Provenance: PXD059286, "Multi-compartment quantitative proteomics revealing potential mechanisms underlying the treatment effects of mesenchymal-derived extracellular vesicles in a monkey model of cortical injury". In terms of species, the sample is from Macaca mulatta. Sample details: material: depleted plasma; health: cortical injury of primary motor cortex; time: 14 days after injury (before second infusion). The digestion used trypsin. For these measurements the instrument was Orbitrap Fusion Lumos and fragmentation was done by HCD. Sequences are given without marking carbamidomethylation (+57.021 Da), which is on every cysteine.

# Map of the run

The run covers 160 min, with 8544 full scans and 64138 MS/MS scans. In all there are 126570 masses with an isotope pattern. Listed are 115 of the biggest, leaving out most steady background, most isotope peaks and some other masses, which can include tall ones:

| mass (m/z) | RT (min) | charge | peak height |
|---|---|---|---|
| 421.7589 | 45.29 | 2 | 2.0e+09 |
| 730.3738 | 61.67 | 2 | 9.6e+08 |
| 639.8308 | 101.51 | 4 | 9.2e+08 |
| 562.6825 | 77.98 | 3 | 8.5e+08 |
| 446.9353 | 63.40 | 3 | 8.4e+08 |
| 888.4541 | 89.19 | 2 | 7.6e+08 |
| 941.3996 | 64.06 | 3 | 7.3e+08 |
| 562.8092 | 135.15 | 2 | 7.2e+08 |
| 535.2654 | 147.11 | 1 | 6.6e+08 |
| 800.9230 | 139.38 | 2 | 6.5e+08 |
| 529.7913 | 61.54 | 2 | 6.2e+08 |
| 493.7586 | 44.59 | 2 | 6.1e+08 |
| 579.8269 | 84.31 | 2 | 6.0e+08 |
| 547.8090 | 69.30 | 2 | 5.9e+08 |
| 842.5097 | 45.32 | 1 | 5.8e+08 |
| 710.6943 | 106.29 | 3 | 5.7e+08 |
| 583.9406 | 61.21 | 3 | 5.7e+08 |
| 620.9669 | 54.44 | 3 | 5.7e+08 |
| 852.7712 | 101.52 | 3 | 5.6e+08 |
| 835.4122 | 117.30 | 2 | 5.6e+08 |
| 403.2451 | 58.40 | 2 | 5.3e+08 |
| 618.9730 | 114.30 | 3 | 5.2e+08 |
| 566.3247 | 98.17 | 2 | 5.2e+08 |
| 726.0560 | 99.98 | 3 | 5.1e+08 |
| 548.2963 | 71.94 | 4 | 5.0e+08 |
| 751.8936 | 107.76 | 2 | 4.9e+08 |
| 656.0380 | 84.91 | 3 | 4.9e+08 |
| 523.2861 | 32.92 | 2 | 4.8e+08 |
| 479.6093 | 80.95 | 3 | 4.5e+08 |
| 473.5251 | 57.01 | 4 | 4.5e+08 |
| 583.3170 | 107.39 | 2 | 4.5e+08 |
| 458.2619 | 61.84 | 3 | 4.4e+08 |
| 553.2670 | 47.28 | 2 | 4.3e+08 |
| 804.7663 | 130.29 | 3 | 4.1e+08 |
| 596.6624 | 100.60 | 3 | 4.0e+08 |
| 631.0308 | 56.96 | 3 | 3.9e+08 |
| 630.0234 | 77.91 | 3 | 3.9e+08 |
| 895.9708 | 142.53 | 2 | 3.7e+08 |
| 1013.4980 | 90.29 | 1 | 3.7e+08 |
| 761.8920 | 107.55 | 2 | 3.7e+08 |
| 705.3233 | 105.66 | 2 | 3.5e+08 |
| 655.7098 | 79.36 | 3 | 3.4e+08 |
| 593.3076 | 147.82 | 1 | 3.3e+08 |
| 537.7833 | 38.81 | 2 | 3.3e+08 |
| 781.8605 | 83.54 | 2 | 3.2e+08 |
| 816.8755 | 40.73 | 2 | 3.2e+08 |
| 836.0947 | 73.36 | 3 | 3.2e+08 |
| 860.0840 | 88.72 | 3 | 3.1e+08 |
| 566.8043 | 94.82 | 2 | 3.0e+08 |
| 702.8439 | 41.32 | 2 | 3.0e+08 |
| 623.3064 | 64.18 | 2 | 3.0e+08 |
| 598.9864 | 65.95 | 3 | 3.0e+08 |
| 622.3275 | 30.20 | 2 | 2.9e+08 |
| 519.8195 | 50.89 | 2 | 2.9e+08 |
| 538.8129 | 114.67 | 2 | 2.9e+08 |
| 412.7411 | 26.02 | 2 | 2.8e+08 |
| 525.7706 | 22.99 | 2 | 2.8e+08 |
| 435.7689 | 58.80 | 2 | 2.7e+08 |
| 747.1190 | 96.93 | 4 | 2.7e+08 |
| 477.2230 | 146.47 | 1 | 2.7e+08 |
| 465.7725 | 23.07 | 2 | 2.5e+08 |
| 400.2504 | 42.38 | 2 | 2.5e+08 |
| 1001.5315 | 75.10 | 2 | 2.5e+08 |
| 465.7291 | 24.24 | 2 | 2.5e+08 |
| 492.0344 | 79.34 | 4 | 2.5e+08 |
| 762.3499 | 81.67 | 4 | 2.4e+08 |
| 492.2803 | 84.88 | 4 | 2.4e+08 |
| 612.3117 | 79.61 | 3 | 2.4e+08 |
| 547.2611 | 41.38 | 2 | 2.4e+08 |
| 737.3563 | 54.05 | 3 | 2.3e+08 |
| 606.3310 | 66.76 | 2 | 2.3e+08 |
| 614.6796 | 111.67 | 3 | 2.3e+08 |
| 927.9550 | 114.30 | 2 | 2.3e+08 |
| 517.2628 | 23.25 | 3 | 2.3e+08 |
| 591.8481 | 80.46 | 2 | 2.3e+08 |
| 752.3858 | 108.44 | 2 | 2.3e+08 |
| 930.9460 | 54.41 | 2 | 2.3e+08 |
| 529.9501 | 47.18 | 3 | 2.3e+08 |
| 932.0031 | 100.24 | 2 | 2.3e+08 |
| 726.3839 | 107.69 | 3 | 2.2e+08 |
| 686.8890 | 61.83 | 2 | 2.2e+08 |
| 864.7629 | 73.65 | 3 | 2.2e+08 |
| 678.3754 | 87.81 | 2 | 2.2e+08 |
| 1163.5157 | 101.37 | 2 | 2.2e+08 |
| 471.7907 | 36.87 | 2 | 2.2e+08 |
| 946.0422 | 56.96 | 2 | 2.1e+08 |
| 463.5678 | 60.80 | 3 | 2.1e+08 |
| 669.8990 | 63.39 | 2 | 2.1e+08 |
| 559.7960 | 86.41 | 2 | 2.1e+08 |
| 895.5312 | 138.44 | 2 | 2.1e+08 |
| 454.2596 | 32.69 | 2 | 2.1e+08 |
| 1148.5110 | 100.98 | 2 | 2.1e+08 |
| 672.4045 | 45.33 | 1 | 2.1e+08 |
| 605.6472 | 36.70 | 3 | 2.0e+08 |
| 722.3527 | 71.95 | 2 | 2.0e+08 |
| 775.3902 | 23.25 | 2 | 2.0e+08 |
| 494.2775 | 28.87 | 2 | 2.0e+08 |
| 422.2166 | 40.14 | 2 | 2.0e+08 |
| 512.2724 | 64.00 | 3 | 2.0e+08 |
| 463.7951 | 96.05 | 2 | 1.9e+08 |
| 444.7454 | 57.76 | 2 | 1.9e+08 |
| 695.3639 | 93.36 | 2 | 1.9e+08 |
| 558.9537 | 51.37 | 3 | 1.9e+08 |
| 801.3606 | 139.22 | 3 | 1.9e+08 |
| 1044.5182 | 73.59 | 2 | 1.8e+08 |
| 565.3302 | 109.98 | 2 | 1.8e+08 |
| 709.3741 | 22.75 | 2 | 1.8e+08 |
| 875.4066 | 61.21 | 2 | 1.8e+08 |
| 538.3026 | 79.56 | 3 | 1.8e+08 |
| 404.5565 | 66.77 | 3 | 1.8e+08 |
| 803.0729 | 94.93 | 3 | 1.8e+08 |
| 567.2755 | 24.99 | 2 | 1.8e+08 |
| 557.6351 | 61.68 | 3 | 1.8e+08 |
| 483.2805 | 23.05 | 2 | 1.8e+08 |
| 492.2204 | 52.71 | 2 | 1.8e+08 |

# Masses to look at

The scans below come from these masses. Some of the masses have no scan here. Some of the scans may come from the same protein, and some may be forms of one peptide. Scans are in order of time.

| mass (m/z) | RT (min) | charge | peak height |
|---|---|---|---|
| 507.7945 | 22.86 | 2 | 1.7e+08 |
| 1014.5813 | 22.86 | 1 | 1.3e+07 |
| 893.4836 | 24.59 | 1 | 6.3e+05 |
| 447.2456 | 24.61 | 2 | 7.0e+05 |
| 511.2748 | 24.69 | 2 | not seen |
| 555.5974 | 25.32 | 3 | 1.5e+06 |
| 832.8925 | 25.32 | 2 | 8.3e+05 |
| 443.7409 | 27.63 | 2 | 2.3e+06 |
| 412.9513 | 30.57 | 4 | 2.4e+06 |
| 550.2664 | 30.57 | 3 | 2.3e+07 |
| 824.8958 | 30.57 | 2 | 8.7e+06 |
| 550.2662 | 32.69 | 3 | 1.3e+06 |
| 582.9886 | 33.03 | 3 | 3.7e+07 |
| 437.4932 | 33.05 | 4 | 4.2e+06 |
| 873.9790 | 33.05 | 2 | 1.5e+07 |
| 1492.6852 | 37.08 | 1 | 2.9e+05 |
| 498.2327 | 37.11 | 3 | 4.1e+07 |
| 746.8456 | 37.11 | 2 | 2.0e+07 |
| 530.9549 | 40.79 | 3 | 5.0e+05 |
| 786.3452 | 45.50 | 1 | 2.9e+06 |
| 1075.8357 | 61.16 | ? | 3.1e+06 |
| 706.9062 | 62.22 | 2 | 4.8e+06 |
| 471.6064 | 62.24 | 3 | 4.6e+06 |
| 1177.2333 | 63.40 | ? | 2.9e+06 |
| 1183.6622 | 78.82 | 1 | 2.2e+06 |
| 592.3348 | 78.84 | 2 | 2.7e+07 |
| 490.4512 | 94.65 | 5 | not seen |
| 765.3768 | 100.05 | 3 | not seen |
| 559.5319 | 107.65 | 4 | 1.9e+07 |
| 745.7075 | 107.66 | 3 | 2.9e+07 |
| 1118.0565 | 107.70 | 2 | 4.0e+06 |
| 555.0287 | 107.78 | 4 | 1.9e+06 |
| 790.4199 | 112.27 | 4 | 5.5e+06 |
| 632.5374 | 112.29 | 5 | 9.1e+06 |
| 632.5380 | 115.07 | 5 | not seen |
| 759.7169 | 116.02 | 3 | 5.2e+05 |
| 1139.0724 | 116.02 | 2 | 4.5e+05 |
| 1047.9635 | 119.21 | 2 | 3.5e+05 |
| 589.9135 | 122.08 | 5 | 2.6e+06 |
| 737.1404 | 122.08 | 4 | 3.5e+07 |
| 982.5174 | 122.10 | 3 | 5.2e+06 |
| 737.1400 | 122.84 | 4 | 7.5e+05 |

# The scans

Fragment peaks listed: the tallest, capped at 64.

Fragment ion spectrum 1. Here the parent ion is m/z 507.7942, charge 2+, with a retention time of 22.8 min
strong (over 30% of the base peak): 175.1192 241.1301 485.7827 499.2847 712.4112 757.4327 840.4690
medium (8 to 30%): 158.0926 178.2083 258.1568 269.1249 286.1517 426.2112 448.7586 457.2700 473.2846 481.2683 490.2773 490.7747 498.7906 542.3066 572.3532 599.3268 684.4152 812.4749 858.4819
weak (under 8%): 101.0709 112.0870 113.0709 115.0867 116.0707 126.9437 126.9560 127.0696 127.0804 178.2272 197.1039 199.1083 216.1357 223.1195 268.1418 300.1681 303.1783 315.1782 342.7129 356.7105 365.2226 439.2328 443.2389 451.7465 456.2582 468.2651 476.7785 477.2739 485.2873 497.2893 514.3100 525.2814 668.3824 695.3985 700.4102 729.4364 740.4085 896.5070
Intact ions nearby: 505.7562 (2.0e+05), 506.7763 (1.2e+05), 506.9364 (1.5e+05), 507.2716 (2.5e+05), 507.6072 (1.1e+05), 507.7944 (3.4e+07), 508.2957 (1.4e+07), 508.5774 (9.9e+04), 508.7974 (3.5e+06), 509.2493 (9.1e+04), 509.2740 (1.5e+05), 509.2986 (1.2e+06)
Matches: {"TRGQVGLQR": "99%"}
From: Complement C4-B preproprotein (C4B, H9YW54)
Fragment ions: y1 at 175.12 | y2 at 303.18 | y4 at 473.28 | y5 at 572.35 | y6 at 700.41 | y7 at 757.43 | y8++ at 457.27 | b2 at 258.16 | b3 at 315.18 | b4 at 443.24 | b5 at 542.31 | b6 at 599.33 | b6++ at 300.17 | b7 at 712.41 | b7++ at 356.71 | b8 at 840.47 | y1-NH3 at 158.09 | y2-NH3 at 286.15 | y4-NH3 at 456.26 | y7-NH3 at 740.41 | y8-NH3 at 896.51 | y8-NH3++ at 448.76 | b2-NH3 at 241.13 | b4-NH3 at 426.21 | b5-NH3 at 525.28 | a5 at 514.31 | a7 at 684.42 | a8 at 812.47 | p-H2O++ at 498.79 | p-NH3++ at 499.28 | Imm-Q at 101.07 | Imm-R-NH3 at 112.09

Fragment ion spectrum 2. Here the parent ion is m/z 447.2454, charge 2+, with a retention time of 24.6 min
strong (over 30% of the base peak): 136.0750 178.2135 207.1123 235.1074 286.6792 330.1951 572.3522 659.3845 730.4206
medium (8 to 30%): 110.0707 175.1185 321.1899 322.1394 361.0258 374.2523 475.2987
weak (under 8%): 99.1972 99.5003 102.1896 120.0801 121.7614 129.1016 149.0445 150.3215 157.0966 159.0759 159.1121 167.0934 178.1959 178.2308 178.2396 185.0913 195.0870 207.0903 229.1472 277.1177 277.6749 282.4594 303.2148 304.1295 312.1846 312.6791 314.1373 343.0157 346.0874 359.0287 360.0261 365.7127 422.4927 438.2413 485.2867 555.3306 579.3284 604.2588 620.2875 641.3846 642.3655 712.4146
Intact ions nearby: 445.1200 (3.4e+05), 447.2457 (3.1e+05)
Matches: {"YASPTAKR": "99%"}
From: Complement C4-B preproprotein (C4B, H9YW54)
Fragment ions: y1 at 175.12 | y2 at 303.21 | y3 at 374.25 | y4 at 475.30 | y5 at 572.35 | y5++ at 286.68 | y6 at 659.38 | y6++ at 330.20 | y7 at 730.42 | y7++ at 365.71 | b2 at 235.11 | b3 at 322.14 | y4-H2O++ at 229.15 | y5-NH3 at 555.33 | y5-H2O++ at 277.67 | y6-H2O++ at 321.19 | y7-H2O at 712.41 | b3-H2O at 304.13 | a2 at 207.11 | p-H2O++ at 438.24 | internal SP-CO at 157.10 | internal AS at 159.08 | internal SP at 185.09 | Imm-Y at 136.08

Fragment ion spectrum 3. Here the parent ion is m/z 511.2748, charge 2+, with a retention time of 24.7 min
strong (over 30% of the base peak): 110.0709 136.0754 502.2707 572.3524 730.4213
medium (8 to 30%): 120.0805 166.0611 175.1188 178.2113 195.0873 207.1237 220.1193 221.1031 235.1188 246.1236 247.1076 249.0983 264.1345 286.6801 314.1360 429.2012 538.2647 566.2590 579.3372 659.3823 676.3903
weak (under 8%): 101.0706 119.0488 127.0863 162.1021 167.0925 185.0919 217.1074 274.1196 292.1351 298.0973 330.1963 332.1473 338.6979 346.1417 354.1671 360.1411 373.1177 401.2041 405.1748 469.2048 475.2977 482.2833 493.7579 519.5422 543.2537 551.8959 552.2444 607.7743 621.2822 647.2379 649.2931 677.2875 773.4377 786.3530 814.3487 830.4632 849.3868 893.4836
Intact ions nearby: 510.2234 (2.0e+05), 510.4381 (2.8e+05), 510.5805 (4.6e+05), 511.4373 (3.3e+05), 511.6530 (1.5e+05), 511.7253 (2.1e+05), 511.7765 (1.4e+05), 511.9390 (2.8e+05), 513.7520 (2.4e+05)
Against scan 2, this peptide measures about 128.06 Da heavier. The peaks in common include that scan's y1, y4, y5, y5++, y6, y6++ and y7.
Matches: {"QYASPTAKR": "99%"}
From: Complement C4-B preproprotein (C4B, H9YW54)
Fragment ions: y1 at 175.12 | y4 at 475.30 | y5 at 572.35 | y5++ at 286.68 | y6 at 659.38 | y6++ at 330.20 | y7 at 730.42 | y8 at 893.48 | b2-H2O at 274.12 | b3-NH3 at 346.14 | a1 at 101.07 | a2 at 264.13 | p-H2O++ at 502.27 | Imm-Y at 136.08

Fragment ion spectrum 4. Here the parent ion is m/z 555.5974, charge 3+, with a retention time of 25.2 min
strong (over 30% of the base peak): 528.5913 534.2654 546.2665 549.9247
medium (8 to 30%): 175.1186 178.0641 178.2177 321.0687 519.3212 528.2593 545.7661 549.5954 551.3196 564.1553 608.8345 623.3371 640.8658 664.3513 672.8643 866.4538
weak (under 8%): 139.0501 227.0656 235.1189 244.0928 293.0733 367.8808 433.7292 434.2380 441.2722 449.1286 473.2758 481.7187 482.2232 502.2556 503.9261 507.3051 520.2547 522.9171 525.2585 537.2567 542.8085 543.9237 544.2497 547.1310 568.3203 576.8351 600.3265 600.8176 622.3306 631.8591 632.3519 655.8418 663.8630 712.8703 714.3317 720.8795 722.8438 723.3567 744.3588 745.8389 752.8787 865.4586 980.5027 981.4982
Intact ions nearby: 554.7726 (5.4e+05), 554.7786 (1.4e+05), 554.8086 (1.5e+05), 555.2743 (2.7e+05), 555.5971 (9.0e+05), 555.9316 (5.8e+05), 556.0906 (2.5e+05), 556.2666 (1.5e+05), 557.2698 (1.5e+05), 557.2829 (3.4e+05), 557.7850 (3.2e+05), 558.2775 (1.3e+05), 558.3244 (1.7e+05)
Matches: {"CCQDGVTRLPM(ox)RR": "99%"}
From: Complement C4-B preproprotein (C4B, H9YW54)
Fragment ions: y1 at 175.12 | y7++ at 473.28 | y9++ at 551.32 | y10++ at 608.83 | y11++ at 672.86 | y12++ at 752.88 | y12+++ at 502.26 | b2 at 321.07 | b3 at 449.13 | b4 at 564.16 | b12++ at 745.84 | y9-CH4SO++ at 519.32 | y9-NH3++ at 542.81 | y10-CH4SO++ at 576.84 | y10-NH3++ at 600.33 | y11-CH4SO++ at 640.87 | y11-H2O++ at 663.86 | y11-NH3++ at 664.35 | y12-CH4SO++ at 720.88 | y12-NH3++ at 744.36 | b4-NH3 at 547.13 | a2 at 293.07 | p-CH4SO+++ at 534.27 | p-H2O+++ at 549.60 | p-NH3+++ at 549.92

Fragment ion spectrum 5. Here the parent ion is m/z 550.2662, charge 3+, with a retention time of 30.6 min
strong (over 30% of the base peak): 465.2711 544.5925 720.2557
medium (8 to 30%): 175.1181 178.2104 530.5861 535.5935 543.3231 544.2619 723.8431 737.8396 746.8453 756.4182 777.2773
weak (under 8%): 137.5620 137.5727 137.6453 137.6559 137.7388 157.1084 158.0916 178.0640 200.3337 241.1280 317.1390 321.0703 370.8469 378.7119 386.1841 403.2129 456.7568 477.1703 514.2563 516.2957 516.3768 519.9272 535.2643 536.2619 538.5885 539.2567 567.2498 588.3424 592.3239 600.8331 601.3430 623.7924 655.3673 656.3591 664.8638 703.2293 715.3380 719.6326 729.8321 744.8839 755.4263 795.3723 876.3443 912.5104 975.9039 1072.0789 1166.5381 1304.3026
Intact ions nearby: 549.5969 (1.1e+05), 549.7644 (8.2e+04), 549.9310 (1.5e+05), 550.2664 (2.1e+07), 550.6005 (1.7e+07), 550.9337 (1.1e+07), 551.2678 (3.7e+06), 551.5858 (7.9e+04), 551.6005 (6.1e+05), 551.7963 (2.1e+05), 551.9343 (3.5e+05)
Matches: {"RCCQDGVTRLPMR": "99%"}
From: Complement C4-B preproprotein (C4B, H9YW54)
Fragment ions: y1 at 175.12 | y3 at 403.21 | y4 at 516.30 | y8++ at 465.27 | y12++ at 746.85 | b2 at 317.14 | b3 at 477.17 | b5 at 720.26 | b6 at 777.28 | b7 at 876.34 | b9++ at 567.25 | b10++ at 623.79 | b12++ at 737.84 | y1-H2O at 157.11 | y1-NH3 at 158.09 | y3-NH3 at 386.18 | y5-NH3 at 655.37 | y6-NH3 at 756.42 | y6-NH3++ at 378.71 | y8-NH3 at 912.51 | y8-NH3++ at 456.76 | b5-NH3 at 703.23 | p-H2O+++ at 544.26 | p-NH3+++ at 544.59 | internal CC at 321.07

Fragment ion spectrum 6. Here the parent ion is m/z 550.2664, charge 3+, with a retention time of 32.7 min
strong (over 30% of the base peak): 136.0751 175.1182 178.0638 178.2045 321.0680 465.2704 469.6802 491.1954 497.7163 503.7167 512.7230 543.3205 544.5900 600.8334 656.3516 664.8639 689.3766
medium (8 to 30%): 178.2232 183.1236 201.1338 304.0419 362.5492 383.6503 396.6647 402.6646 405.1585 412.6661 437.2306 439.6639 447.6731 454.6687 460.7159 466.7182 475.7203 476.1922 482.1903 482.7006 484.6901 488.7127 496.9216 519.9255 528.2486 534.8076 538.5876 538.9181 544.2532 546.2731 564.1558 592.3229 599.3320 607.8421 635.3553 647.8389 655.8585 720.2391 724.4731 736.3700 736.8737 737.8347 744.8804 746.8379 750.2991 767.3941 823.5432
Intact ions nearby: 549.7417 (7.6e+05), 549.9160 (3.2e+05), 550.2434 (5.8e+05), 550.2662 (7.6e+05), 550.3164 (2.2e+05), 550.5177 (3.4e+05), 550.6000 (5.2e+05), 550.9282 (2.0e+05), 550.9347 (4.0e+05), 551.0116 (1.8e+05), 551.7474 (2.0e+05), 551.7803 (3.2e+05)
Compared with scan 4, the neutral mass is about 15.99 Da lighter. The peaks in common include scan 4's b2, b4 and y1. Shifted by that mass, divided by the ion's charge: scan 4's b12++ to 737.83, y7++ to 465.27, y9++ to 543.32, y10++ to 600.83, y11++ to 664.86.
Matches: {"CCQDGVTRLPMRR": "99%"}
From: Complement C4-B preproprotein (C4B, H9YW54)
Fragment ions: y1 at 175.12 | y7++ at 465.27 | y9++ at 543.32 | y10++ at 600.83 | y11++ at 664.86 | y12++ at 744.88 | y12+++ at 496.92 | b2 at 321.07 | b4 at 564.16 | b6 at 720.24 | b12++ at 737.83 | y9-NH3++ at 534.81 | y10-NH3++ at 592.32 | y11-H2O++ at 655.86 | y11-NH3++ at 656.35 | y12-NH3++ at 736.37 | p-H2O+++ at 544.25 | p-NH3+++ at 544.59 | y12-NH3++ iso1 at 736.87

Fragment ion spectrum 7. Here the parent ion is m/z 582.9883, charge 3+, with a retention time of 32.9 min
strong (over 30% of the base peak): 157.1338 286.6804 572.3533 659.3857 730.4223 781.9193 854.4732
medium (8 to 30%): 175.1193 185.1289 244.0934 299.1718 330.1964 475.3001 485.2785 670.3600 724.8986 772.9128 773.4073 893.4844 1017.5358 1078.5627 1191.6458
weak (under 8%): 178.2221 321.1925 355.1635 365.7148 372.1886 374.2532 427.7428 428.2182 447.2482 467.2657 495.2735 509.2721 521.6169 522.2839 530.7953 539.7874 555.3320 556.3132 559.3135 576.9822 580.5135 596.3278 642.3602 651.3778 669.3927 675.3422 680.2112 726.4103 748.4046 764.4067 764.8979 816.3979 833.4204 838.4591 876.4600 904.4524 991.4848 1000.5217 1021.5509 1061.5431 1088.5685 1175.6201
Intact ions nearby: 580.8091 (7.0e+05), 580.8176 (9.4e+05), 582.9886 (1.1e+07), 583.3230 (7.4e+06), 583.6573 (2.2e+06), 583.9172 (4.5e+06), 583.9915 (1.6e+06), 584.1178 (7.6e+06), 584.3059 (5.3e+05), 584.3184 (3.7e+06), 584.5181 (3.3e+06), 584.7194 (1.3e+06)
Compared with scan 3, the neutral mass is about 725.41 Da heavier. Recurring here: scan 3's y1, y4, y5, y5++, y6, y6++, y7 and y8.
Matches: {"AINEKLGQYASPTAKR": "99%"}
From: Complement C4-B preproprotein (C4B, H9YW54)
Fragment ions: y1 at 175.12 | y3 at 374.25 | y4 at 475.30 | y5 at 572.35 | y5++ at 286.68 | y6 at 659.39 | y6++ at 330.20 | y7 at 730.42 | y7++ at 365.71 | y8 at 893.48 | y8++ at 447.25 | y9 at 1021.55 | y10 at 1078.56 | y10++ at 539.79 | y11 at 1191.65 | y11++ at 596.33 | y13++ at 724.90 | y14++ at 781.92 | y14+++ at 521.62 | y15++ at 838.46 | y15+++ at 559.31 | b2 at 185.13 | b3 at 299.17 | b4 at 428.22 | b5 at 556.31 | b6 at 669.39 | b7 at 726.41 | b8 at 854.47 | b8++ at 427.74 | b9 at 1017.54 | b9++ at 509.27 | b10 at 1088.57 | b11 at 1175.62 | y5-NH3 at 555.33 | y6-NH3 at 642.36 | y6-H2O++ at 321.19 | y8-NH3 at 876.46 | y10-NH3 at 1061.54 | y14-H2O++ at 772.91 | y14-NH3++ at 773.41 | b6-H2O at 651.38 | b9-NH3 at 1000.52 | a2 at 157.13 | p-H2O+++ at 576.98 | internal NE at 244.09 | internal NEK at 372.19

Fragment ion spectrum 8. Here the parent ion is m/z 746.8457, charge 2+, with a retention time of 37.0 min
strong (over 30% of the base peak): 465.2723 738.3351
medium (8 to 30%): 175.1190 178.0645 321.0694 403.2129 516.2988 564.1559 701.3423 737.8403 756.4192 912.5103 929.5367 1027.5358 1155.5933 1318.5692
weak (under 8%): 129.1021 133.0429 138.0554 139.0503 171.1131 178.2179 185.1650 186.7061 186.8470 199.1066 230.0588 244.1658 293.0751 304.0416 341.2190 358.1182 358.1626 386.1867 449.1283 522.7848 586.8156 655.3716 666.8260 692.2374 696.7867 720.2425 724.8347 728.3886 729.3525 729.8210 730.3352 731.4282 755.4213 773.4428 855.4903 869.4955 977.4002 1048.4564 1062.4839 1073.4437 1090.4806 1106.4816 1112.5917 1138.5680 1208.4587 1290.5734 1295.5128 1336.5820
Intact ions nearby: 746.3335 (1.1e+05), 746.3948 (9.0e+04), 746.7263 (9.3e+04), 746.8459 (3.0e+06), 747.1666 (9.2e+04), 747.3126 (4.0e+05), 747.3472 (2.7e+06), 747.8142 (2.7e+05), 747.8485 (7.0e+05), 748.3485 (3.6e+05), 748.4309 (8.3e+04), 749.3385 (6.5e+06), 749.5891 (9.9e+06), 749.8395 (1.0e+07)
Against scan 5, the neutral mass is about 156.10 Da lighter. Recurring here: that scan's y1, y3, y4 and y8++. Moved by the same mass: scan 5's b3 to 321.07 (b2 here), b5 to 564.16 (b4 here), b7 to 720.24 (b6 here).
Matches: {"CCQDGVTRLPMR": "99%"}
From: Complement C4-B preproprotein (C4B, H9YW54)
Fragment ions: y1 at 175.12 | y3 at 403.21 | y4 at 516.30 | y6 at 773.44 | y8 at 929.54 | y8++ at 465.27 | y9++ at 522.78 | y10++ at 586.82 | y11++ at 666.83 | b2 at 321.07 | b3 at 449.13 | b4 at 564.16 | b6 at 720.24 | b8 at 977.40 | b9 at 1090.48 | b11 at 1318.57 | y3-NH3 at 386.19 | y5-NH3 at 655.37 | y6-NH3 at 756.42 | y7-NH3 at 855.49 | y8-NH3 at 912.51 | y9-NH3 at 1027.54 | y10-NH3 at 1155.59 | b9-NH3 at 1073.44 | a1 at 133.04 | a2 at 293.08 | a9 at 1062.48 | a11 at 1290.57 | p-H2O++ at 737.84 | p-NH3++ at 738.34

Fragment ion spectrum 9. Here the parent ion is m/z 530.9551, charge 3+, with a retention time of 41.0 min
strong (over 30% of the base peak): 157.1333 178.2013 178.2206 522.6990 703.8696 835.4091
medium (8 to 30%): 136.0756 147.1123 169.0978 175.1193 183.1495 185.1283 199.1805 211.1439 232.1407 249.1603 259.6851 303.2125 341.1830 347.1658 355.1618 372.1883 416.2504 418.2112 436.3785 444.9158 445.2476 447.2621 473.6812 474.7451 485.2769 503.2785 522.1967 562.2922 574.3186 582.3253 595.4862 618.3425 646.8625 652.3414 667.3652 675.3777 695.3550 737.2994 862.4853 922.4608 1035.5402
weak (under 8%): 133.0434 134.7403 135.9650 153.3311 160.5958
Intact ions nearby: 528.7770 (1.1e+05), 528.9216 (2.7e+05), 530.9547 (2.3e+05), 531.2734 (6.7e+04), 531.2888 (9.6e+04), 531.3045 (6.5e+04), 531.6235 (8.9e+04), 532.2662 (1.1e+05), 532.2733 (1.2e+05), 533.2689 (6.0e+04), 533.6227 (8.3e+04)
Against scan 7, the neutral mass is about 156.10 Da lighter. Recurring here: scan 7's b2. Moved by the same mass: scan 7's y5 to 416.25 (y4 here), y6 to 503.28 (y5 here), y7 to 574.32 (y6 here), y10 to 922.46 (y9 here), y11 to 1035.54 (y10 here).
Matches: {"AINEKLGQYASPTAK": "99%"}
From: Complement C4-B preproprotein (C4B, H9YW54)
Fragment ions: y1 at 147.11 | y4 at 416.25 | y5 at 503.28 | y6 at 574.32 | y9 at 922.46 | y10 at 1035.54 | y11++ at 582.33 | y13++ at 703.87 | b2 at 185.13 | y5-H2O at 485.28 | y13-NH3++ at 695.36 | a2 at 157.13 | internal NEK at 372.19 | Imm-Y at 136.08

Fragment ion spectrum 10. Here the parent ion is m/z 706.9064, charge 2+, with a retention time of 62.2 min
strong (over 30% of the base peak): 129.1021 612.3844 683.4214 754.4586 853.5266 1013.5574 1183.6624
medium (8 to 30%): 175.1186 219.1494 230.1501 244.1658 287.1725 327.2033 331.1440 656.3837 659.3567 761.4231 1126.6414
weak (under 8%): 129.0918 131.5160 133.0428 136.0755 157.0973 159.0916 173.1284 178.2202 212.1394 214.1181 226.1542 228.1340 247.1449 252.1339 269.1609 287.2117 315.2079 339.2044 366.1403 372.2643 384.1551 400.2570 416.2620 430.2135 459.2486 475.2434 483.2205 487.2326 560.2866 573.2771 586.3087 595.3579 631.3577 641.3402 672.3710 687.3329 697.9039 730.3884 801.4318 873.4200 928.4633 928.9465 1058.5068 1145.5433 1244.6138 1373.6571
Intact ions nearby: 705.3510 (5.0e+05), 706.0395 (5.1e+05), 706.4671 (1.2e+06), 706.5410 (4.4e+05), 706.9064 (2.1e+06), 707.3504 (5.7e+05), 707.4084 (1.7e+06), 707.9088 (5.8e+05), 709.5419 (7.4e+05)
Matches: {"TKGLCVAAPVQLR": "99%"}
From: Complement C4-B preproprotein (C4B, H9YW54)
Fragment ions: y1 at 175.12 | y3 at 416.26 | y5 at 612.38 | y6 at 683.42 | y7 at 754.46 | y8 at 853.53 | y9 at 1013.56 | y10 at 1126.64 | y11 at 1183.66 | y12++ at 656.38 | b2 at 230.15 | b3 at 287.17 | b4 at 400.26 | b5 at 560.29 | b6 at 659.36 | b7 at 730.39 | b8 at 801.43 | y5-NH3 at 595.36 | b2-H2O at 212.14 | b3-H2O at 269.16 | b6-H2O at 641.34 | a4 at 372.26 | a6 at 631.36 | p-H2O++ at 697.90 | internal VQ at 228.13 | internal GLC at 331.14 | internal VAAP at 339.20 | internal GLCV at 430.21 | Imm-C(cam) at 133.04

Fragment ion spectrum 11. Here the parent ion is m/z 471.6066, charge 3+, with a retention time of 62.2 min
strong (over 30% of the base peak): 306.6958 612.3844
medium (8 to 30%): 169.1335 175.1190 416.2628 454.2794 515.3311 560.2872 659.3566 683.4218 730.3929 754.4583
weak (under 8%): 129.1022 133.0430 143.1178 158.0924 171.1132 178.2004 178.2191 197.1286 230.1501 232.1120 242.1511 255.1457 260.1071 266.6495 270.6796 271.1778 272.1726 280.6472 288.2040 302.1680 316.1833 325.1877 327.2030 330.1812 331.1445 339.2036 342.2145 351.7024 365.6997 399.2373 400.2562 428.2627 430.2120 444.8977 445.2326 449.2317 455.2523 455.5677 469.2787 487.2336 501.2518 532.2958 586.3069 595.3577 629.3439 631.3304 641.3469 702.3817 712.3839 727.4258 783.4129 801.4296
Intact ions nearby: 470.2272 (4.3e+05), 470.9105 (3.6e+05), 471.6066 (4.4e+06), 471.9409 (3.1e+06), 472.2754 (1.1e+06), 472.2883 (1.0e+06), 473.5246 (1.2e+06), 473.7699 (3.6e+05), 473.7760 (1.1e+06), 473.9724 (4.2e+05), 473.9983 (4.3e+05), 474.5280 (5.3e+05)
Same neutral mass as scan 10, at another charge and at about the same time. Recurring here: scan 10's b6, b7, b8, y1, y3, y5, y6 and y7.
Matches: {"TKGLCVAAPVQLR": "99%"}
From: Complement C4-B preproprotein (C4B, H9YW54)
Fragment ions: y1 at 175.12 | y2 at 288.20 | y3 at 416.26 | y4 at 515.33 | y5 at 612.38 | y5++ at 306.70 | y6 at 683.42 | y6++ at 342.21 | y7 at 754.46 | b2 at 230.15 | b4 at 400.26 | b5 at 560.29 | b5++ at 280.65 | b6 at 659.36 | b6++ at 330.18 | b7 at 730.39 | b7++ at 365.70 | b8 at 801.43 | y1-NH3 at 158.09 | y2-NH3 at 271.18 | y3-NH3 at 399.24 | y5-NH3 at 595.36 | b6-H2O at 641.35 | b7-H2O at 712.38 | b8-H2O at 783.41 | a5 at 532.30 | internal GL-CO at 143.12 | internal PV-CO at 169.13 | internal GL at 171.11 | internal PV at 197.13 | internal CV-CO at 232.11 | internal QL at 242.15 | internal CV at 260.11 | internal PVQ at 325.19 | internal GLC at 331.14 | internal VAAP at 339.20 | internal GLCV at 430.21 | Imm-C(cam) at 133.04

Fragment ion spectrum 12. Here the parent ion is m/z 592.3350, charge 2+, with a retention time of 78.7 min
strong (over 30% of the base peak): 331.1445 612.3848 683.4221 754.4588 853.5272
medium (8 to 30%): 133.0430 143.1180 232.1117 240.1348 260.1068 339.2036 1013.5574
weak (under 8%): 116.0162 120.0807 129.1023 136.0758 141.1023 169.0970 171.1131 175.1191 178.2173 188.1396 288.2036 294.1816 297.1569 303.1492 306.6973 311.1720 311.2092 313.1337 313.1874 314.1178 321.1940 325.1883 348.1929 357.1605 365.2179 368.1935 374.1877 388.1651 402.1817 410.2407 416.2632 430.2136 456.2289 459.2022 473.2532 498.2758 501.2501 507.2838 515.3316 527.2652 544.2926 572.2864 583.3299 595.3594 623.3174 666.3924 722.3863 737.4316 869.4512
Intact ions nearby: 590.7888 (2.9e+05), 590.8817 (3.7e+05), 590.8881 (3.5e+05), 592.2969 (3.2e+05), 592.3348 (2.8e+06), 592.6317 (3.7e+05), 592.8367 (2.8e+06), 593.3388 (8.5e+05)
Compared with scan 11, this peptide measures about 229.14 Da lighter. Recurring here: scan 11's y1, y2, y3, y4, y5, y5++, y6 and y7. Moved by the same mass: scan 11's b4 to 171.11 (b2 here), b5 to 331.14 (b3 here), b6 to 430.21 (b4 here), b7 to 501.25 (b5 here), b8 to 572.29 (b6 here).
Matches: {"GLCVAAPVQLR": "99%"}
From: Complement C4-B preproprotein (C4B, H9YW54)
Fragment ions: y1 at 175.12 | y2 at 288.20 | y3 at 416.26 | y4 at 515.33 | y5 at 612.38 | y5++ at 306.70 | y6 at 683.42 | y7 at 754.46 | y8 at 853.53 | y9 at 1013.56 | y9++ at 507.28 | b2 at 171.11 | b3 at 331.14 | b4 at 430.21 | b5 at 501.25 | b6 at 572.29 | y5-NH3 at 595.36 | y6-NH3 at 666.39 | y7-NH3 at 737.43 | b3-H2O at 313.13 | a2 at 143.12 | a3 at 303.15 | a5 at 473.25 | a6 at 544.29 | p-H2O++ at 583.33 | internal AP-CO at 141.10 | internal AP at 169.10 | internal CV-CO at 232.11 | internal AAP at 240.13 | internal CV at 260.11 | internal PVQ at 325.19 | internal VAAP at 339.20 | internal CVAA at 402.18 | Imm-C(cam) at 133.04

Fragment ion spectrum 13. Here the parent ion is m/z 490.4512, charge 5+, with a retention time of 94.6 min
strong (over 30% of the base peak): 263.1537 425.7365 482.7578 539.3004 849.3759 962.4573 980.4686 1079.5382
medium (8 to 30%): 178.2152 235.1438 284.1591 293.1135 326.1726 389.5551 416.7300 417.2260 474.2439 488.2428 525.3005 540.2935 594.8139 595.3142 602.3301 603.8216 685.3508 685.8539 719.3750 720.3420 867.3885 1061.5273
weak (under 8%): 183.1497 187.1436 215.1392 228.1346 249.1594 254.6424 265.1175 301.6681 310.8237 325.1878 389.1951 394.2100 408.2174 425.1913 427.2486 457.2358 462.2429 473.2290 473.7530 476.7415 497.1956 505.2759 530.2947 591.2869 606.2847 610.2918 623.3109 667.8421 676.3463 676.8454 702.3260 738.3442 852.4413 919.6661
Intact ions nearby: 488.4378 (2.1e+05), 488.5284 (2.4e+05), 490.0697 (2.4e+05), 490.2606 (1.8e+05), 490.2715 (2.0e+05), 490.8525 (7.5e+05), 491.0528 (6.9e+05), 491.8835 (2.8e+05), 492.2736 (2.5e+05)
Matches: {"EGAIHTEELVYELNPLDHRGR": "90%"}
From: Complement C4-B preproprotein (C4B, H9YW54)
Fragment ions: y4 at 525.30 | y4++ at 263.15 | y7++ at 425.74 | y7+++ at 284.16 | y8++ at 482.76 | y9++ at 539.30 | y10++ at 603.82 | y11++ at 685.35 | y11+++ at 457.24 | b7 at 738.34 | b8 at 867.39 | b9 at 980.47 | b10 at 1079.54 | y4-NH3++ at 254.64 | y7-H2O++ at 416.73 | y7-NH3++ at 417.23 | y8-H2O++ at 473.75 | y8-NH3++ at 474.24 | y9-H2O++ at 530.29 | y10-H2O++ at 594.81 | y11-H2O++ at 676.35 | y11-NH3++ at 676.85 | b6-H2O at 591.29 | b8-H2O at 849.38 | b8-H2O++ at 425.19 | b10-H2O at 1061.53 | internal LN at 228.13 | internal YE-CO at 265.12 | internal YE at 293.11 | internal LNP at 325.19 | internal PLD at 326.17 | internal HTEE at 497.20 | y10-H2O++ iso1 at 595.31 | y11++ iso1 at 685.85

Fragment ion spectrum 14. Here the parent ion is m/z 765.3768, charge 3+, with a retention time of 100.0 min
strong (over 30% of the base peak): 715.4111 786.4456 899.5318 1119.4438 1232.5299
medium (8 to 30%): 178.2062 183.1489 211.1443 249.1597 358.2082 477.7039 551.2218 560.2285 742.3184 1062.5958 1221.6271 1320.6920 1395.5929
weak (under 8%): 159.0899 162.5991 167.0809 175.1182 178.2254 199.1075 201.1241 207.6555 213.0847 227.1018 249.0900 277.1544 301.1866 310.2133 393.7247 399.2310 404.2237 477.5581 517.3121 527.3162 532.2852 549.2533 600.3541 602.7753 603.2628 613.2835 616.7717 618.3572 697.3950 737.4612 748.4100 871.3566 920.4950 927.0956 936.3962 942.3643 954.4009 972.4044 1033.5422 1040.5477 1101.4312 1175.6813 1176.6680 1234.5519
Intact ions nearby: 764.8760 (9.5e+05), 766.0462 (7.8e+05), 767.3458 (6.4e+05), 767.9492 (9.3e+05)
Matches: {"LPQGCGEQ(deam)TM(ox)IYLAPTLAASR": "95%"}
From: Complement C4-B preproprotein (C4B, H9YW54)
Fragment ions: y1 at 175.12 | y4 at 404.22 | y5 at 517.31 | y6 at 618.36 | y7 at 715.41 | y7++ at 358.21 | y8 at 786.45 | y8++ at 393.72 | y9 at 899.53 | y10 at 1062.60 | y11 at 1175.68 | b2 at 211.14 | b6 at 613.28 | b7 at 742.32 | b8 at 871.36 | b9 at 972.40 | b10 at 1119.44 | b11 at 1232.53 | b12 at 1395.59 | y7-H2O at 697.40 | b9-H2O at 954.40 | b10-H2O at 1101.43 | a2 at 183.15 | internal PT at 199.11 | internal TM(ox) at 249.09 | internal IY-CO at 249.16 | internal IY at 277.15

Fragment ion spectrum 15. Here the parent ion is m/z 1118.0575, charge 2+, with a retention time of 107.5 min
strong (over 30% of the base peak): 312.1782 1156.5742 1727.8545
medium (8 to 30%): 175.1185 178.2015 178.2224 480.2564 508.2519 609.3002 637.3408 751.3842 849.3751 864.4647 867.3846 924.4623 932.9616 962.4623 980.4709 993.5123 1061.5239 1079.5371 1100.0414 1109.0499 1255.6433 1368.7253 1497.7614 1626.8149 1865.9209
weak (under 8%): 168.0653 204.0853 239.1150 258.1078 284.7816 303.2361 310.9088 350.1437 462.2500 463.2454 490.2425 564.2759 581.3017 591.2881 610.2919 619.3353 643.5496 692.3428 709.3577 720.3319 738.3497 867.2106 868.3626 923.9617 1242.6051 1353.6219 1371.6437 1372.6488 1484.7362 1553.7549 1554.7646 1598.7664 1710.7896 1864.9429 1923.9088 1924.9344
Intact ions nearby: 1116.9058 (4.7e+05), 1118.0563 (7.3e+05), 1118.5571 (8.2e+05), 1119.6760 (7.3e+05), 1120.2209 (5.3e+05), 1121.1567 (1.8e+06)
Relative to scan 13, this peptide measures about 213.12 Da lighter. Recurring here: scan 13's b7, b8, b9 and b10. Shifted by that mass: scan 13's y4 to 312.18 (y2 here).
Matches: {"EGAIHTEELVYELNPLDHR": "99%"}
From: Complement C4-B preproprotein (C4B, H9YW54)
Fragment ions: y1 at 175.12 | y2 at 312.18 | y5 at 637.34 | y6 at 751.38 | y7 at 864.46 | y8 at 993.51 | y9 at 1156.57 | y10 at 1255.64 | y11 at 1368.73 | y12 at 1497.76 | y13 at 1626.81 | y14 at 1727.85 | y15++ at 932.96 | b3 at 258.11 | b5 at 508.25 | b6 at 609.30 | b7 at 738.35 | b8 at 867.38 | b9 at 980.47 | b10 at 1079.54 | b11 at 1242.61 | b12 at 1371.64 | b13 at 1484.74 | b14 at 1598.77 | b17++ at 962.46 | y5-H2O at 619.34 | y15-H2O++ at 923.96 | b5-H2O at 490.24 | b6-H2O at 591.29 | b7-H2O at 720.33 | b8-H2O at 849.38 | b10-H2O at 1061.52 | b12-H2O at 1353.62 | a5 at 480.26 | a6 at 581.30 | p-H2O++ at 1109.05 | internal HT at 239.12 | y15-H2O++ iso1 at 924.46

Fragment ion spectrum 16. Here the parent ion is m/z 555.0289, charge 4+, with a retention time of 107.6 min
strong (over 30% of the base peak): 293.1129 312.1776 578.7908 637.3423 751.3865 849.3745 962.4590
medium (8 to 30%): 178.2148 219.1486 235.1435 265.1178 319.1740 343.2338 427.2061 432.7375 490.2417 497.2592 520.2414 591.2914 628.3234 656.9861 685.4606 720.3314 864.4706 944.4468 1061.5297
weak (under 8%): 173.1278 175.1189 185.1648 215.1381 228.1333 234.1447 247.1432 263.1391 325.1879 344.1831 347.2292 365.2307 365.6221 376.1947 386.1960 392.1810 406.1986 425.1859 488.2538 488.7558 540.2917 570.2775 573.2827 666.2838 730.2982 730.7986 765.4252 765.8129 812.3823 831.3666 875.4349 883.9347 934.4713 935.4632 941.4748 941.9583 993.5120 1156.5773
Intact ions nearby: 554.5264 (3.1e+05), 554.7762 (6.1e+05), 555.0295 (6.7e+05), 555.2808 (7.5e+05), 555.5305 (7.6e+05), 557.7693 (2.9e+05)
Against scan 15, this peptide measures about 18.01 Da lighter. The peaks in common include scan 15's y1, y2, y5, y6, y7, y8 and y9. Moved by the same mass: scan 15's b5 to 490.24, b6 to 591.29, b7 to 720.33, b8 to 849.37, b9 to 962.46.
Matches: {"(pyro)-EGAIHTEELVYELNPLDHR": "65%"}
From: Complement C4-B preproprotein (C4B, H9YW54), if the peptide is right
Fragment ions: y1 at 175.12 | y2 at 312.18 | y3 at 427.21 | y4 at 540.29 | y5 at 637.34 | y5++ at 319.17 | y6 at 751.39 | y6++ at 376.19 | y7 at 864.47 | y7++ at 432.74 | y8 at 993.51 | y8++ at 497.26 | y9 at 1156.58 | y9++ at 578.79 | y9+++ at 386.20 | y10++ at 628.32 | b5 at 490.24 | b6 at 591.29 | b7 at 720.33 | b8 at 849.37 | b8++ at 425.19 | b9 at 962.46 | b10 at 1061.53 | y8-H2O++ at 488.25 | y9-NH3++ at 570.28 | b6-H2O at 573.28 | b8-H2O at 831.37 | b9-H2O at 944.45 | internal LN at 228.13 | internal VY-CO at 235.14 | internal VY at 263.14 | internal YE-CO at 265.12 | internal YE at 293.11 | internal LNP at 325.19 | internal VYE at 392.18 | internal YEL at 406.20 | internal YELN at 520.24 | y8-H2O++ iso1 at 488.76

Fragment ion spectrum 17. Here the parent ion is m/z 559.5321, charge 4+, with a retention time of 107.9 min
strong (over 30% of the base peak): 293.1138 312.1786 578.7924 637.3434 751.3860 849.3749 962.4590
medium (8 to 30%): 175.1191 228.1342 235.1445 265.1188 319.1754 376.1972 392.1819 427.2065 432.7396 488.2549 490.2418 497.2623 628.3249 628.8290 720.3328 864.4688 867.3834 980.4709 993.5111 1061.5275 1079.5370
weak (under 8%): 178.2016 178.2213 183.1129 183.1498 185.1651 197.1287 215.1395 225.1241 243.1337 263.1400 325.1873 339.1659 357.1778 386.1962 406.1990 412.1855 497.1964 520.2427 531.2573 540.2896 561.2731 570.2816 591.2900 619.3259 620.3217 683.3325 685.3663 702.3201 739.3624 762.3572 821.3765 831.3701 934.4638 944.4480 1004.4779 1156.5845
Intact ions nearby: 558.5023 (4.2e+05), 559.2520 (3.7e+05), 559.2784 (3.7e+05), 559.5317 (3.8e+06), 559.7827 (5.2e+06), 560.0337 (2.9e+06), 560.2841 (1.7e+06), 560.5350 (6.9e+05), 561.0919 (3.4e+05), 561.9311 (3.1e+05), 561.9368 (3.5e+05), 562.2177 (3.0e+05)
Same neutral mass as scan 15, in a different charge state and at about the same time. The peaks in common include scan 15's b10, y1, y2, y5, y6, y7, y8 and y9.
Matches: {"EGAIHTEELVYELNPLDHR": "99%"}
From: Complement C4-B preproprotein (C4B, H9YW54)
Fragment ions: y1 at 175.12 | y2 at 312.18 | y3 at 427.21 | y4 at 540.29 | y5 at 637.34 | y5++ at 319.18 | y6 at 751.39 | y6++ at 376.20 | y7 at 864.47 | y7++ at 432.74 | y8 at 993.51 | y8++ at 497.26 | y9 at 1156.58 | y9++ at 578.79 | y9+++ at 386.20 | y10++ at 628.32 | b8 at 867.38 | b9 at 980.47 | b10 at 1079.54 | y5-H2O at 619.33 | y5-NH3 at 620.32 | y8-H2O++ at 488.25 | y9-NH3++ at 570.28 | b5-H2O at 490.24 | b6-H2O at 591.29 | b7-H2O at 720.33 | b8-H2O at 849.37 | b10-H2O at 1061.53 | internal EL-CO at 215.14 | internal EL-H2O at 225.12 | internal LN at 228.13 | internal VY-CO at 235.14 | internal EL at 243.13 | internal VY at 263.14 | internal YE-CO at 265.12 | internal YE at 293.11 | internal LNP at 325.19 | internal ELN-H2O at 339.17 | internal ELN at 357.18 | internal VYE at 392.18 | internal YEL at 406.20 | internal HTEE at 497.20 | internal YELN at 520.24 | y10++ iso1 at 628.83

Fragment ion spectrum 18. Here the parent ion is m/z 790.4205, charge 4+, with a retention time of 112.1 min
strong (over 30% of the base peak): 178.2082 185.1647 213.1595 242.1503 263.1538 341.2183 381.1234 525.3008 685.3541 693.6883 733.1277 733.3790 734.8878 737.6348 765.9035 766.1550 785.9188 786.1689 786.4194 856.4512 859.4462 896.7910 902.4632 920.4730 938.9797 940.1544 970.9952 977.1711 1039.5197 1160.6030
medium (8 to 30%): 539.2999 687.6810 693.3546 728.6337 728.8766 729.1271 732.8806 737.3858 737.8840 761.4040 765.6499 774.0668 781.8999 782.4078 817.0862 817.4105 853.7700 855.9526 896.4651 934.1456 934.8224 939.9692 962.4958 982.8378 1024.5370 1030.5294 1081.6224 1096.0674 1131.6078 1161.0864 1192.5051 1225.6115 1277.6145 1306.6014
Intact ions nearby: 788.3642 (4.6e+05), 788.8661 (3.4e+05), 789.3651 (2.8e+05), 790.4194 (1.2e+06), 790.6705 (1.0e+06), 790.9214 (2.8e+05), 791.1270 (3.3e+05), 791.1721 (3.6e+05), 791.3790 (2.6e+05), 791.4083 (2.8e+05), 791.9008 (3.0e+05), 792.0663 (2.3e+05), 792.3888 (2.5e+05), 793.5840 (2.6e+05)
Relative to scan 13, this peptide measures about 710.43 Da heavier. Recurring here: that scan's y4, y4++, y9++ and y11++.
Matches: {"VLQIEKEGAIHTEELVYELNPLDHRGR": "99%"}
From: Complement C4-B preproprotein (C4B, H9YW54)
Fragment ions: y4 at 525.30 | y4++ at 263.15 | y9++ at 539.30 | y11++ at 685.35 | y12++ at 734.89 | y14++ at 855.95 | y15++ at 920.47 | y16++ at 971.00 | y17++ at 1039.52 | y17+++ at 693.35 | y18++ at 1096.07 | y22+++ at 859.45 | y23+++ at 902.46 | y24+++ at 940.15 | y25+++ at 982.84 | y25++++ at 737.39 | y26++++ at 765.65 | b2 at 213.16 | b3 at 341.22 | b10 at 1081.62 | y17-H2O++ at 1030.53 | a2 at 185.16 | p-H2O++++ at 785.92 | p-NH3++++ at 786.17 | internal LQ at 242.15 | y17+++ iso1 at 693.69 | y25++++ iso1 at 737.63 | y25++++ iso2 at 737.88 | y26++++ iso1 at 765.90 | y26++++ iso2 at 766.16 | p-NH3++++ iso1 at 786.42 | y14++ iso1 at 856.45

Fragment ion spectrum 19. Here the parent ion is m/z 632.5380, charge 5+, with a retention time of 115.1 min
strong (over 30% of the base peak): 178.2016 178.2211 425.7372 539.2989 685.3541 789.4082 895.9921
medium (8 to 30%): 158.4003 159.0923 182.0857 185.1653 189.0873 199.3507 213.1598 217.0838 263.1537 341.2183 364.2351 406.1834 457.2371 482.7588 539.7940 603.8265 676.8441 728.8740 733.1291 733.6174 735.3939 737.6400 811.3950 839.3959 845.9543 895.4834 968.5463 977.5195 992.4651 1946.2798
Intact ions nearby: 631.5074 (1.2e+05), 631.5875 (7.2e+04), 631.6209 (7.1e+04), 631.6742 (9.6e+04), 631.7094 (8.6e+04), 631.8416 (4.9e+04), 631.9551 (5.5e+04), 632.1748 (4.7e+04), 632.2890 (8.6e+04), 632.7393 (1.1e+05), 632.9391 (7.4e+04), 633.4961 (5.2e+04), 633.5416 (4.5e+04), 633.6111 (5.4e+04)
Same neutral mass as scan 18, at another charge, but 3 min later. Recurring here: that scan's b2, b3, y4++, y9++ and y11++.
Matches: {"VLQIEKEGAIHTEELVYELNPLDHRGR": "90%"}
From: Complement C4-B preproprotein (C4B, H9YW54)
Fragment ions: y4++ at 263.15 | y7++ at 425.74 | y8++ at 482.76 | y9++ at 539.30 | y10++ at 603.83 | y11++ at 685.35 | y11+++ at 457.24 | b2 at 213.16 | b3 at 341.22 | b9 at 968.55 | b14++ at 789.41 | b15++ at 845.95 | b16++ at 895.48 | y6-H2O at 735.39 | y11-NH3++ at 676.84 | a2 at 185.17 | b16++ iso1 at 895.99

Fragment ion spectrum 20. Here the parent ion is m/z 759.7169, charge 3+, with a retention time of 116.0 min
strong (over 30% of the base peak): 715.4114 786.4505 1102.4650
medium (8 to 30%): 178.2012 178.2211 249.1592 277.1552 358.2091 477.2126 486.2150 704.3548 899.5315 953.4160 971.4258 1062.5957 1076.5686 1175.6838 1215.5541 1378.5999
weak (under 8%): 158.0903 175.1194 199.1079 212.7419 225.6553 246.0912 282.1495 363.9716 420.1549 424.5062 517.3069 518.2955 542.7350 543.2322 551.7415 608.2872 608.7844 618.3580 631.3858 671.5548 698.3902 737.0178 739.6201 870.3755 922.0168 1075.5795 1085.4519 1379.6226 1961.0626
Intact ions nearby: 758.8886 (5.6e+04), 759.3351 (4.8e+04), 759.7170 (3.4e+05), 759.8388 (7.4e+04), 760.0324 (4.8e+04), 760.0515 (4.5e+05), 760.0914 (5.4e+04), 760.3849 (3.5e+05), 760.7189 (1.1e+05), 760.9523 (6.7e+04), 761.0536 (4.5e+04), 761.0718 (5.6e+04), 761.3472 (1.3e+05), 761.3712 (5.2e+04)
Relative to scan 14, this peptide measures about 16.98 Da lighter. The peaks in common include that scan's y5, y6, y7, y7++, y8, y9, y10 and y11. Shifted by that mass: that scan's b10 to 1102.47, b11 to 1215.55.
Matches: {"LPQGCGEQTMIYLAPTLAASR": "98%"}
From: Complement C4-B preproprotein (C4B, H9YW54)
Fragment ions: y1 at 175.12 | y5 at 517.31 | y6 at 618.36 | y7 at 715.41 | y7++ at 358.21 | y8 at 786.45 | y9 at 899.53 | y10 at 1062.60 | y11 at 1175.68 | b8 at 870.38 | b9 at 971.43 | b10 at 1102.47 | b11 at 1215.55 | y1-NH3 at 158.09 | y7-NH3 at 698.39 | b9-H2O at 953.42 | b10-NH3 at 1085.45 | internal PT at 199.11 | internal IY-CO at 249.16 | internal IY at 277.16

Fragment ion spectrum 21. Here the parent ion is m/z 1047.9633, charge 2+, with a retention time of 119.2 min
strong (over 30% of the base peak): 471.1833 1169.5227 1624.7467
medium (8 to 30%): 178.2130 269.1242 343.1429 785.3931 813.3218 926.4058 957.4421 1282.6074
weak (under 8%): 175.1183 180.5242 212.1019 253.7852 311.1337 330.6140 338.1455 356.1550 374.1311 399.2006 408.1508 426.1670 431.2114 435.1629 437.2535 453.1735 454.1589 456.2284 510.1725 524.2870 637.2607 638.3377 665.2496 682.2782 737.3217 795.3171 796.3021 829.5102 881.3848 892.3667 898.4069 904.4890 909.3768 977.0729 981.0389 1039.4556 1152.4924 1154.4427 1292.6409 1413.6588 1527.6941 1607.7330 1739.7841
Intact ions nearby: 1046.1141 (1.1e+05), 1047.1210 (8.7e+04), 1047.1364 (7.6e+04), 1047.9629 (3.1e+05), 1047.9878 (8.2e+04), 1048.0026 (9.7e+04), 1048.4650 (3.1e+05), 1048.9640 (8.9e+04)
Matches: {"PGNSDPNMIPDGDFNSYVR": "99%"}
From: Complement C4-B preproprotein (C4B, H9YW54)
Fragment ions: y1 at 175.12 | y3 at 437.25 | y4 at 524.29 | y5 at 638.34 | y6 at 785.39 | y8 at 957.44 | y10 at 1169.52 | y11 at 1282.61 | y12 at 1413.66 | y13 at 1527.69 | y14 at 1624.75 | y15 at 1739.78 | b3 at 269.12 | b4 at 356.16 | b5 at 471.18 | b7 at 682.28 | b8 at 813.32 | b9 at 926.41 | y10-NH3 at 1152.49 | y14-NH3 at 1607.73 | b4-H2O at 338.15 | b5-H2O at 453.17 | b5-NH3 at 454.16 | b7-NH3 at 665.25 | b8-H2O at 795.32 | b8-NH3 at 796.30 | b9-NH3 at 909.38 | a9 at 898.41 | p-NH3++ at 1039.46 | internal PN at 212.10 | internal PNM at 343.14 | internal GNSD at 374.13 | internal PNMI at 456.23

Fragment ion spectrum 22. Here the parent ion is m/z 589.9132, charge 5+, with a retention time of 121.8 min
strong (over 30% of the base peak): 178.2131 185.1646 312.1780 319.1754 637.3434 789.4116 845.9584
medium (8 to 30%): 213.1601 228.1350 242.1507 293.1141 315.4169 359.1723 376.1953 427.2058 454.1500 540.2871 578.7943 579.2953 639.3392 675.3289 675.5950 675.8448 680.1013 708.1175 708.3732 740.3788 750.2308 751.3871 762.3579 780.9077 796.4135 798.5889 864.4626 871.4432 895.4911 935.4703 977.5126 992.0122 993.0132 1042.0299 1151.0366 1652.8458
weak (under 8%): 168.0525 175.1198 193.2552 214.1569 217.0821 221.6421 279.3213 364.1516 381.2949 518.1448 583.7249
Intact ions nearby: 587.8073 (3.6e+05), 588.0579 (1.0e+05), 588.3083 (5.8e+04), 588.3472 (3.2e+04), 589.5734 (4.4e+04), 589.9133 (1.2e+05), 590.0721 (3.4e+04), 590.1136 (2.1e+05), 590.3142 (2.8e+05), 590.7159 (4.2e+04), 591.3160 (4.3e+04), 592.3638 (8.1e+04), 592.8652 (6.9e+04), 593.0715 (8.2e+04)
Relative to scan 18, the neutral mass is about 213.12 Da lighter. Shared peaks include scan 18's b2. Moved by the same mass, divided by the ion's charge: that scan's y4 to 312.18 (y2 here), y11++ to 578.79 (y9++ here).
Matches: {"VLQIEKEGAIHTEELVYELNPLDHR": "90%"}
From: Complement C4-B preproprotein (C4B, H9YW54)
Fragment ions: y1 at 175.12 | y2 at 312.18 | y3 at 427.21 | y4 at 540.29 | y5 at 637.34 | y5++ at 319.18 | y6 at 751.39 | y6++ at 376.20 | y7 at 864.46 | y9++ at 578.79 | b2 at 213.16 | b14++ at 789.41 | b15++ at 845.96 | b16++ at 895.49 | y12-H2O++ at 740.38 | b14-NH3++ at 780.91 | a2 at 185.16 | internal LQ-CO at 214.16 | internal LN at 228.14 | internal LQ at 242.15 | internal YE at 293.11 | y9++ iso1 at 579.30

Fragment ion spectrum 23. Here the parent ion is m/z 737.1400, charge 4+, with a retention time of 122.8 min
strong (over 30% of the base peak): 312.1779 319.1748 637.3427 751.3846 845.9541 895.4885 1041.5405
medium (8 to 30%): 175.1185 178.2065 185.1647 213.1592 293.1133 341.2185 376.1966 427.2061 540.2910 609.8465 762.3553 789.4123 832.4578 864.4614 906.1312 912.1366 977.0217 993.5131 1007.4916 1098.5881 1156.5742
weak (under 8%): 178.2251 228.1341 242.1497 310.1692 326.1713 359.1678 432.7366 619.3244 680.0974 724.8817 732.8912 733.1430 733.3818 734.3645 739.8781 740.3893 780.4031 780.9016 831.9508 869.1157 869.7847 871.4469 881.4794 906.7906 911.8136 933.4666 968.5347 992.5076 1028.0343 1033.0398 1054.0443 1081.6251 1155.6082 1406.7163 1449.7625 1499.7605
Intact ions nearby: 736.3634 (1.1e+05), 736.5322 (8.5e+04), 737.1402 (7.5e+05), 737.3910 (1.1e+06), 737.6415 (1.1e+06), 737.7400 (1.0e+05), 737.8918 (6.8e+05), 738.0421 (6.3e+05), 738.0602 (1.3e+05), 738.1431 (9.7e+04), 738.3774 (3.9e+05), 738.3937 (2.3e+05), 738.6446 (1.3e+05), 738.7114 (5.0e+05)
Same neutral mass as scan 22, at another charge. Recurring here: that scan's y2, y3, y4, y5, y5++, y6, y6++ and y7.
Matches: {"VLQIEKEGAIHTEELVYELNPLDHR": "99%"}
From: Complement C4-B preproprotein (C4B, H9YW54)
Fragment ions: y1 at 175.12 | y2 at 312.18 | y3 at 427.21 | y4 at 540.29 | y5 at 637.34 | y5++ at 319.17 | y6 at 751.38 | y6++ at 376.20 | y7 at 864.46 | y7++ at 432.74 | y8 at 993.51 | y9 at 1156.57 | y22+++ at 869.12 | b2 at 213.16 | b3 at 341.22 | b9 at 968.53 | b10 at 1081.63 | b11++ at 609.85 | b14++ at 789.41 | b15++ at 845.95 | b16++ at 895.49 | b17++ at 977.02 | b18++ at 1041.54 | y5-H2O at 619.32 | y5-H2O++ at 310.17 | y6-H2O at 733.38 | y6-NH3 at 734.36 | y12-H2O++ at 740.39 | b14-H2O++ at 780.40 | b14-NH3++ at 780.90 | a2 at 185.16 | p-NH3++++ at 732.89 | internal LN at 228.13 | internal LQ at 242.15 | internal YE at 293.11 | internal PLD at 326.17 | p-NH3++++ iso1 at 733.14

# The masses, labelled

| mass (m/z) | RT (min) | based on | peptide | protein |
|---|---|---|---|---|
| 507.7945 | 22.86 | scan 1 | TRGQVGLQR | C4B |
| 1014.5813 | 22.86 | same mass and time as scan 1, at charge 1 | TRGQVGLQR | C4B |
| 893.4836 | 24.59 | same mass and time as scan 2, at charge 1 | YASPTAKR | C4B |
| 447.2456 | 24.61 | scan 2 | YASPTAKR | C4B |
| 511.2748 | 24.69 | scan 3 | QYASPTAKR | C4B |
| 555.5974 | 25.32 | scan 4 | CCQDGVTRLPM(ox)RR | C4B |
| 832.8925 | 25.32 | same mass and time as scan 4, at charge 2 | CCQDGVTRLPM(ox)RR | C4B |
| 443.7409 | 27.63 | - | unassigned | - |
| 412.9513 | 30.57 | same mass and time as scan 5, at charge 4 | RCCQDGVTRLPMR | C4B |
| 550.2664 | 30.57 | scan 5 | RCCQDGVTRLPMR | C4B |
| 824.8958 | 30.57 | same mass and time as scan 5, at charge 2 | RCCQDGVTRLPMR | C4B |
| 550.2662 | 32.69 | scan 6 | CCQDGVTRLPMRR | C4B |
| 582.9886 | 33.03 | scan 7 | AINEKLGQYASPTAKR | C4B |
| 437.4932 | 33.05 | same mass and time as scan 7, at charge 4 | AINEKLGQYASPTAKR | C4B |
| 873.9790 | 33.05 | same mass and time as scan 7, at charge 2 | AINEKLGQYASPTAKR | C4B |
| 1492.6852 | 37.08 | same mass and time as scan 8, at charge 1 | CCQDGVTRLPMR | C4B |
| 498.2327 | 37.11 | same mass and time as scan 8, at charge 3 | CCQDGVTRLPMR | C4B |
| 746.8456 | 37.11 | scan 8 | CCQDGVTRLPMR | C4B |
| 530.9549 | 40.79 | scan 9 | AINEKLGQYASPTAK | C4B |
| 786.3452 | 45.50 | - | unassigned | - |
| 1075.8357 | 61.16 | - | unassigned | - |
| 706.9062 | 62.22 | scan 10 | TKGLCVAAPVQLR | C4B |
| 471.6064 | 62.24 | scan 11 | TKGLCVAAPVQLR | C4B |
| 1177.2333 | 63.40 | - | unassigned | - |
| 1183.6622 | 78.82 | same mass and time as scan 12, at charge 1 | GLCVAAPVQLR | C4B |
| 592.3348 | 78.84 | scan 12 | GLCVAAPVQLR | C4B |
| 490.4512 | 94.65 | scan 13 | EGAIHTEELVYELNPLDHRGR | C4B |
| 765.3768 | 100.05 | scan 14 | LPQGCGEQ(deam)TM(ox)IYLAPTLAASR | C4B |
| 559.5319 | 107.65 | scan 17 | EGAIHTEELVYELNPLDHR | C4B |
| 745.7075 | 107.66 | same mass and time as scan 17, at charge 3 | EGAIHTEELVYELNPLDHR | C4B |
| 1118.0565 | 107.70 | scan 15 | EGAIHTEELVYELNPLDHR | C4B |
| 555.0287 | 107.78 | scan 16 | (pyro)-EGAIHTEELVYELNPLDHR (uncertain) | C4B, if the peptide is right |
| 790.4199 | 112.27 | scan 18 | VLQIEKEGAIHTEELVYELNPLDHRGR | C4B |
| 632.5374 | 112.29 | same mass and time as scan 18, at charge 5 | VLQIEKEGAIHTEELVYELNPLDHRGR | C4B |
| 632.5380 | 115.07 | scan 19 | VLQIEKEGAIHTEELVYELNPLDHRGR | C4B |
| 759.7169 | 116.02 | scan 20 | LPQGCGEQTMIYLAPTLAASR | C4B |
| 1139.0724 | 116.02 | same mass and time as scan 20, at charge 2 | LPQGCGEQTMIYLAPTLAASR | C4B |
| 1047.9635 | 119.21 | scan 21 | PGNSDPNMIPDGDFNSYVR | C4B |
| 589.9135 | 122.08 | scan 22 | VLQIEKEGAIHTEELVYELNPLDHR | C4B |
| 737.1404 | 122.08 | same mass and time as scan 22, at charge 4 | VLQIEKEGAIHTEELVYELNPLDHR | C4B |
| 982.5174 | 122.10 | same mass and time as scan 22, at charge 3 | VLQIEKEGAIHTEELVYELNPLDHR | C4B |
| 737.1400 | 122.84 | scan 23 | VLQIEKEGAIHTEELVYELNPLDHR | C4B |

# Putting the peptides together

- Scans 1, 2, 3, 4, 5, 6, 7, 8, 9, 10, 11, 12, 13, 14, 15, 17, 18, 19, 20, 21, 22 and 23: 16 peptides of Complement C4-B preproprotein (C4B, H9YW54). These scans cover residues 686-714, 748-756, 816-828, 930-956, 961-979 and 1006-1026 of its 1744 residues. Scan 16 may belong here too.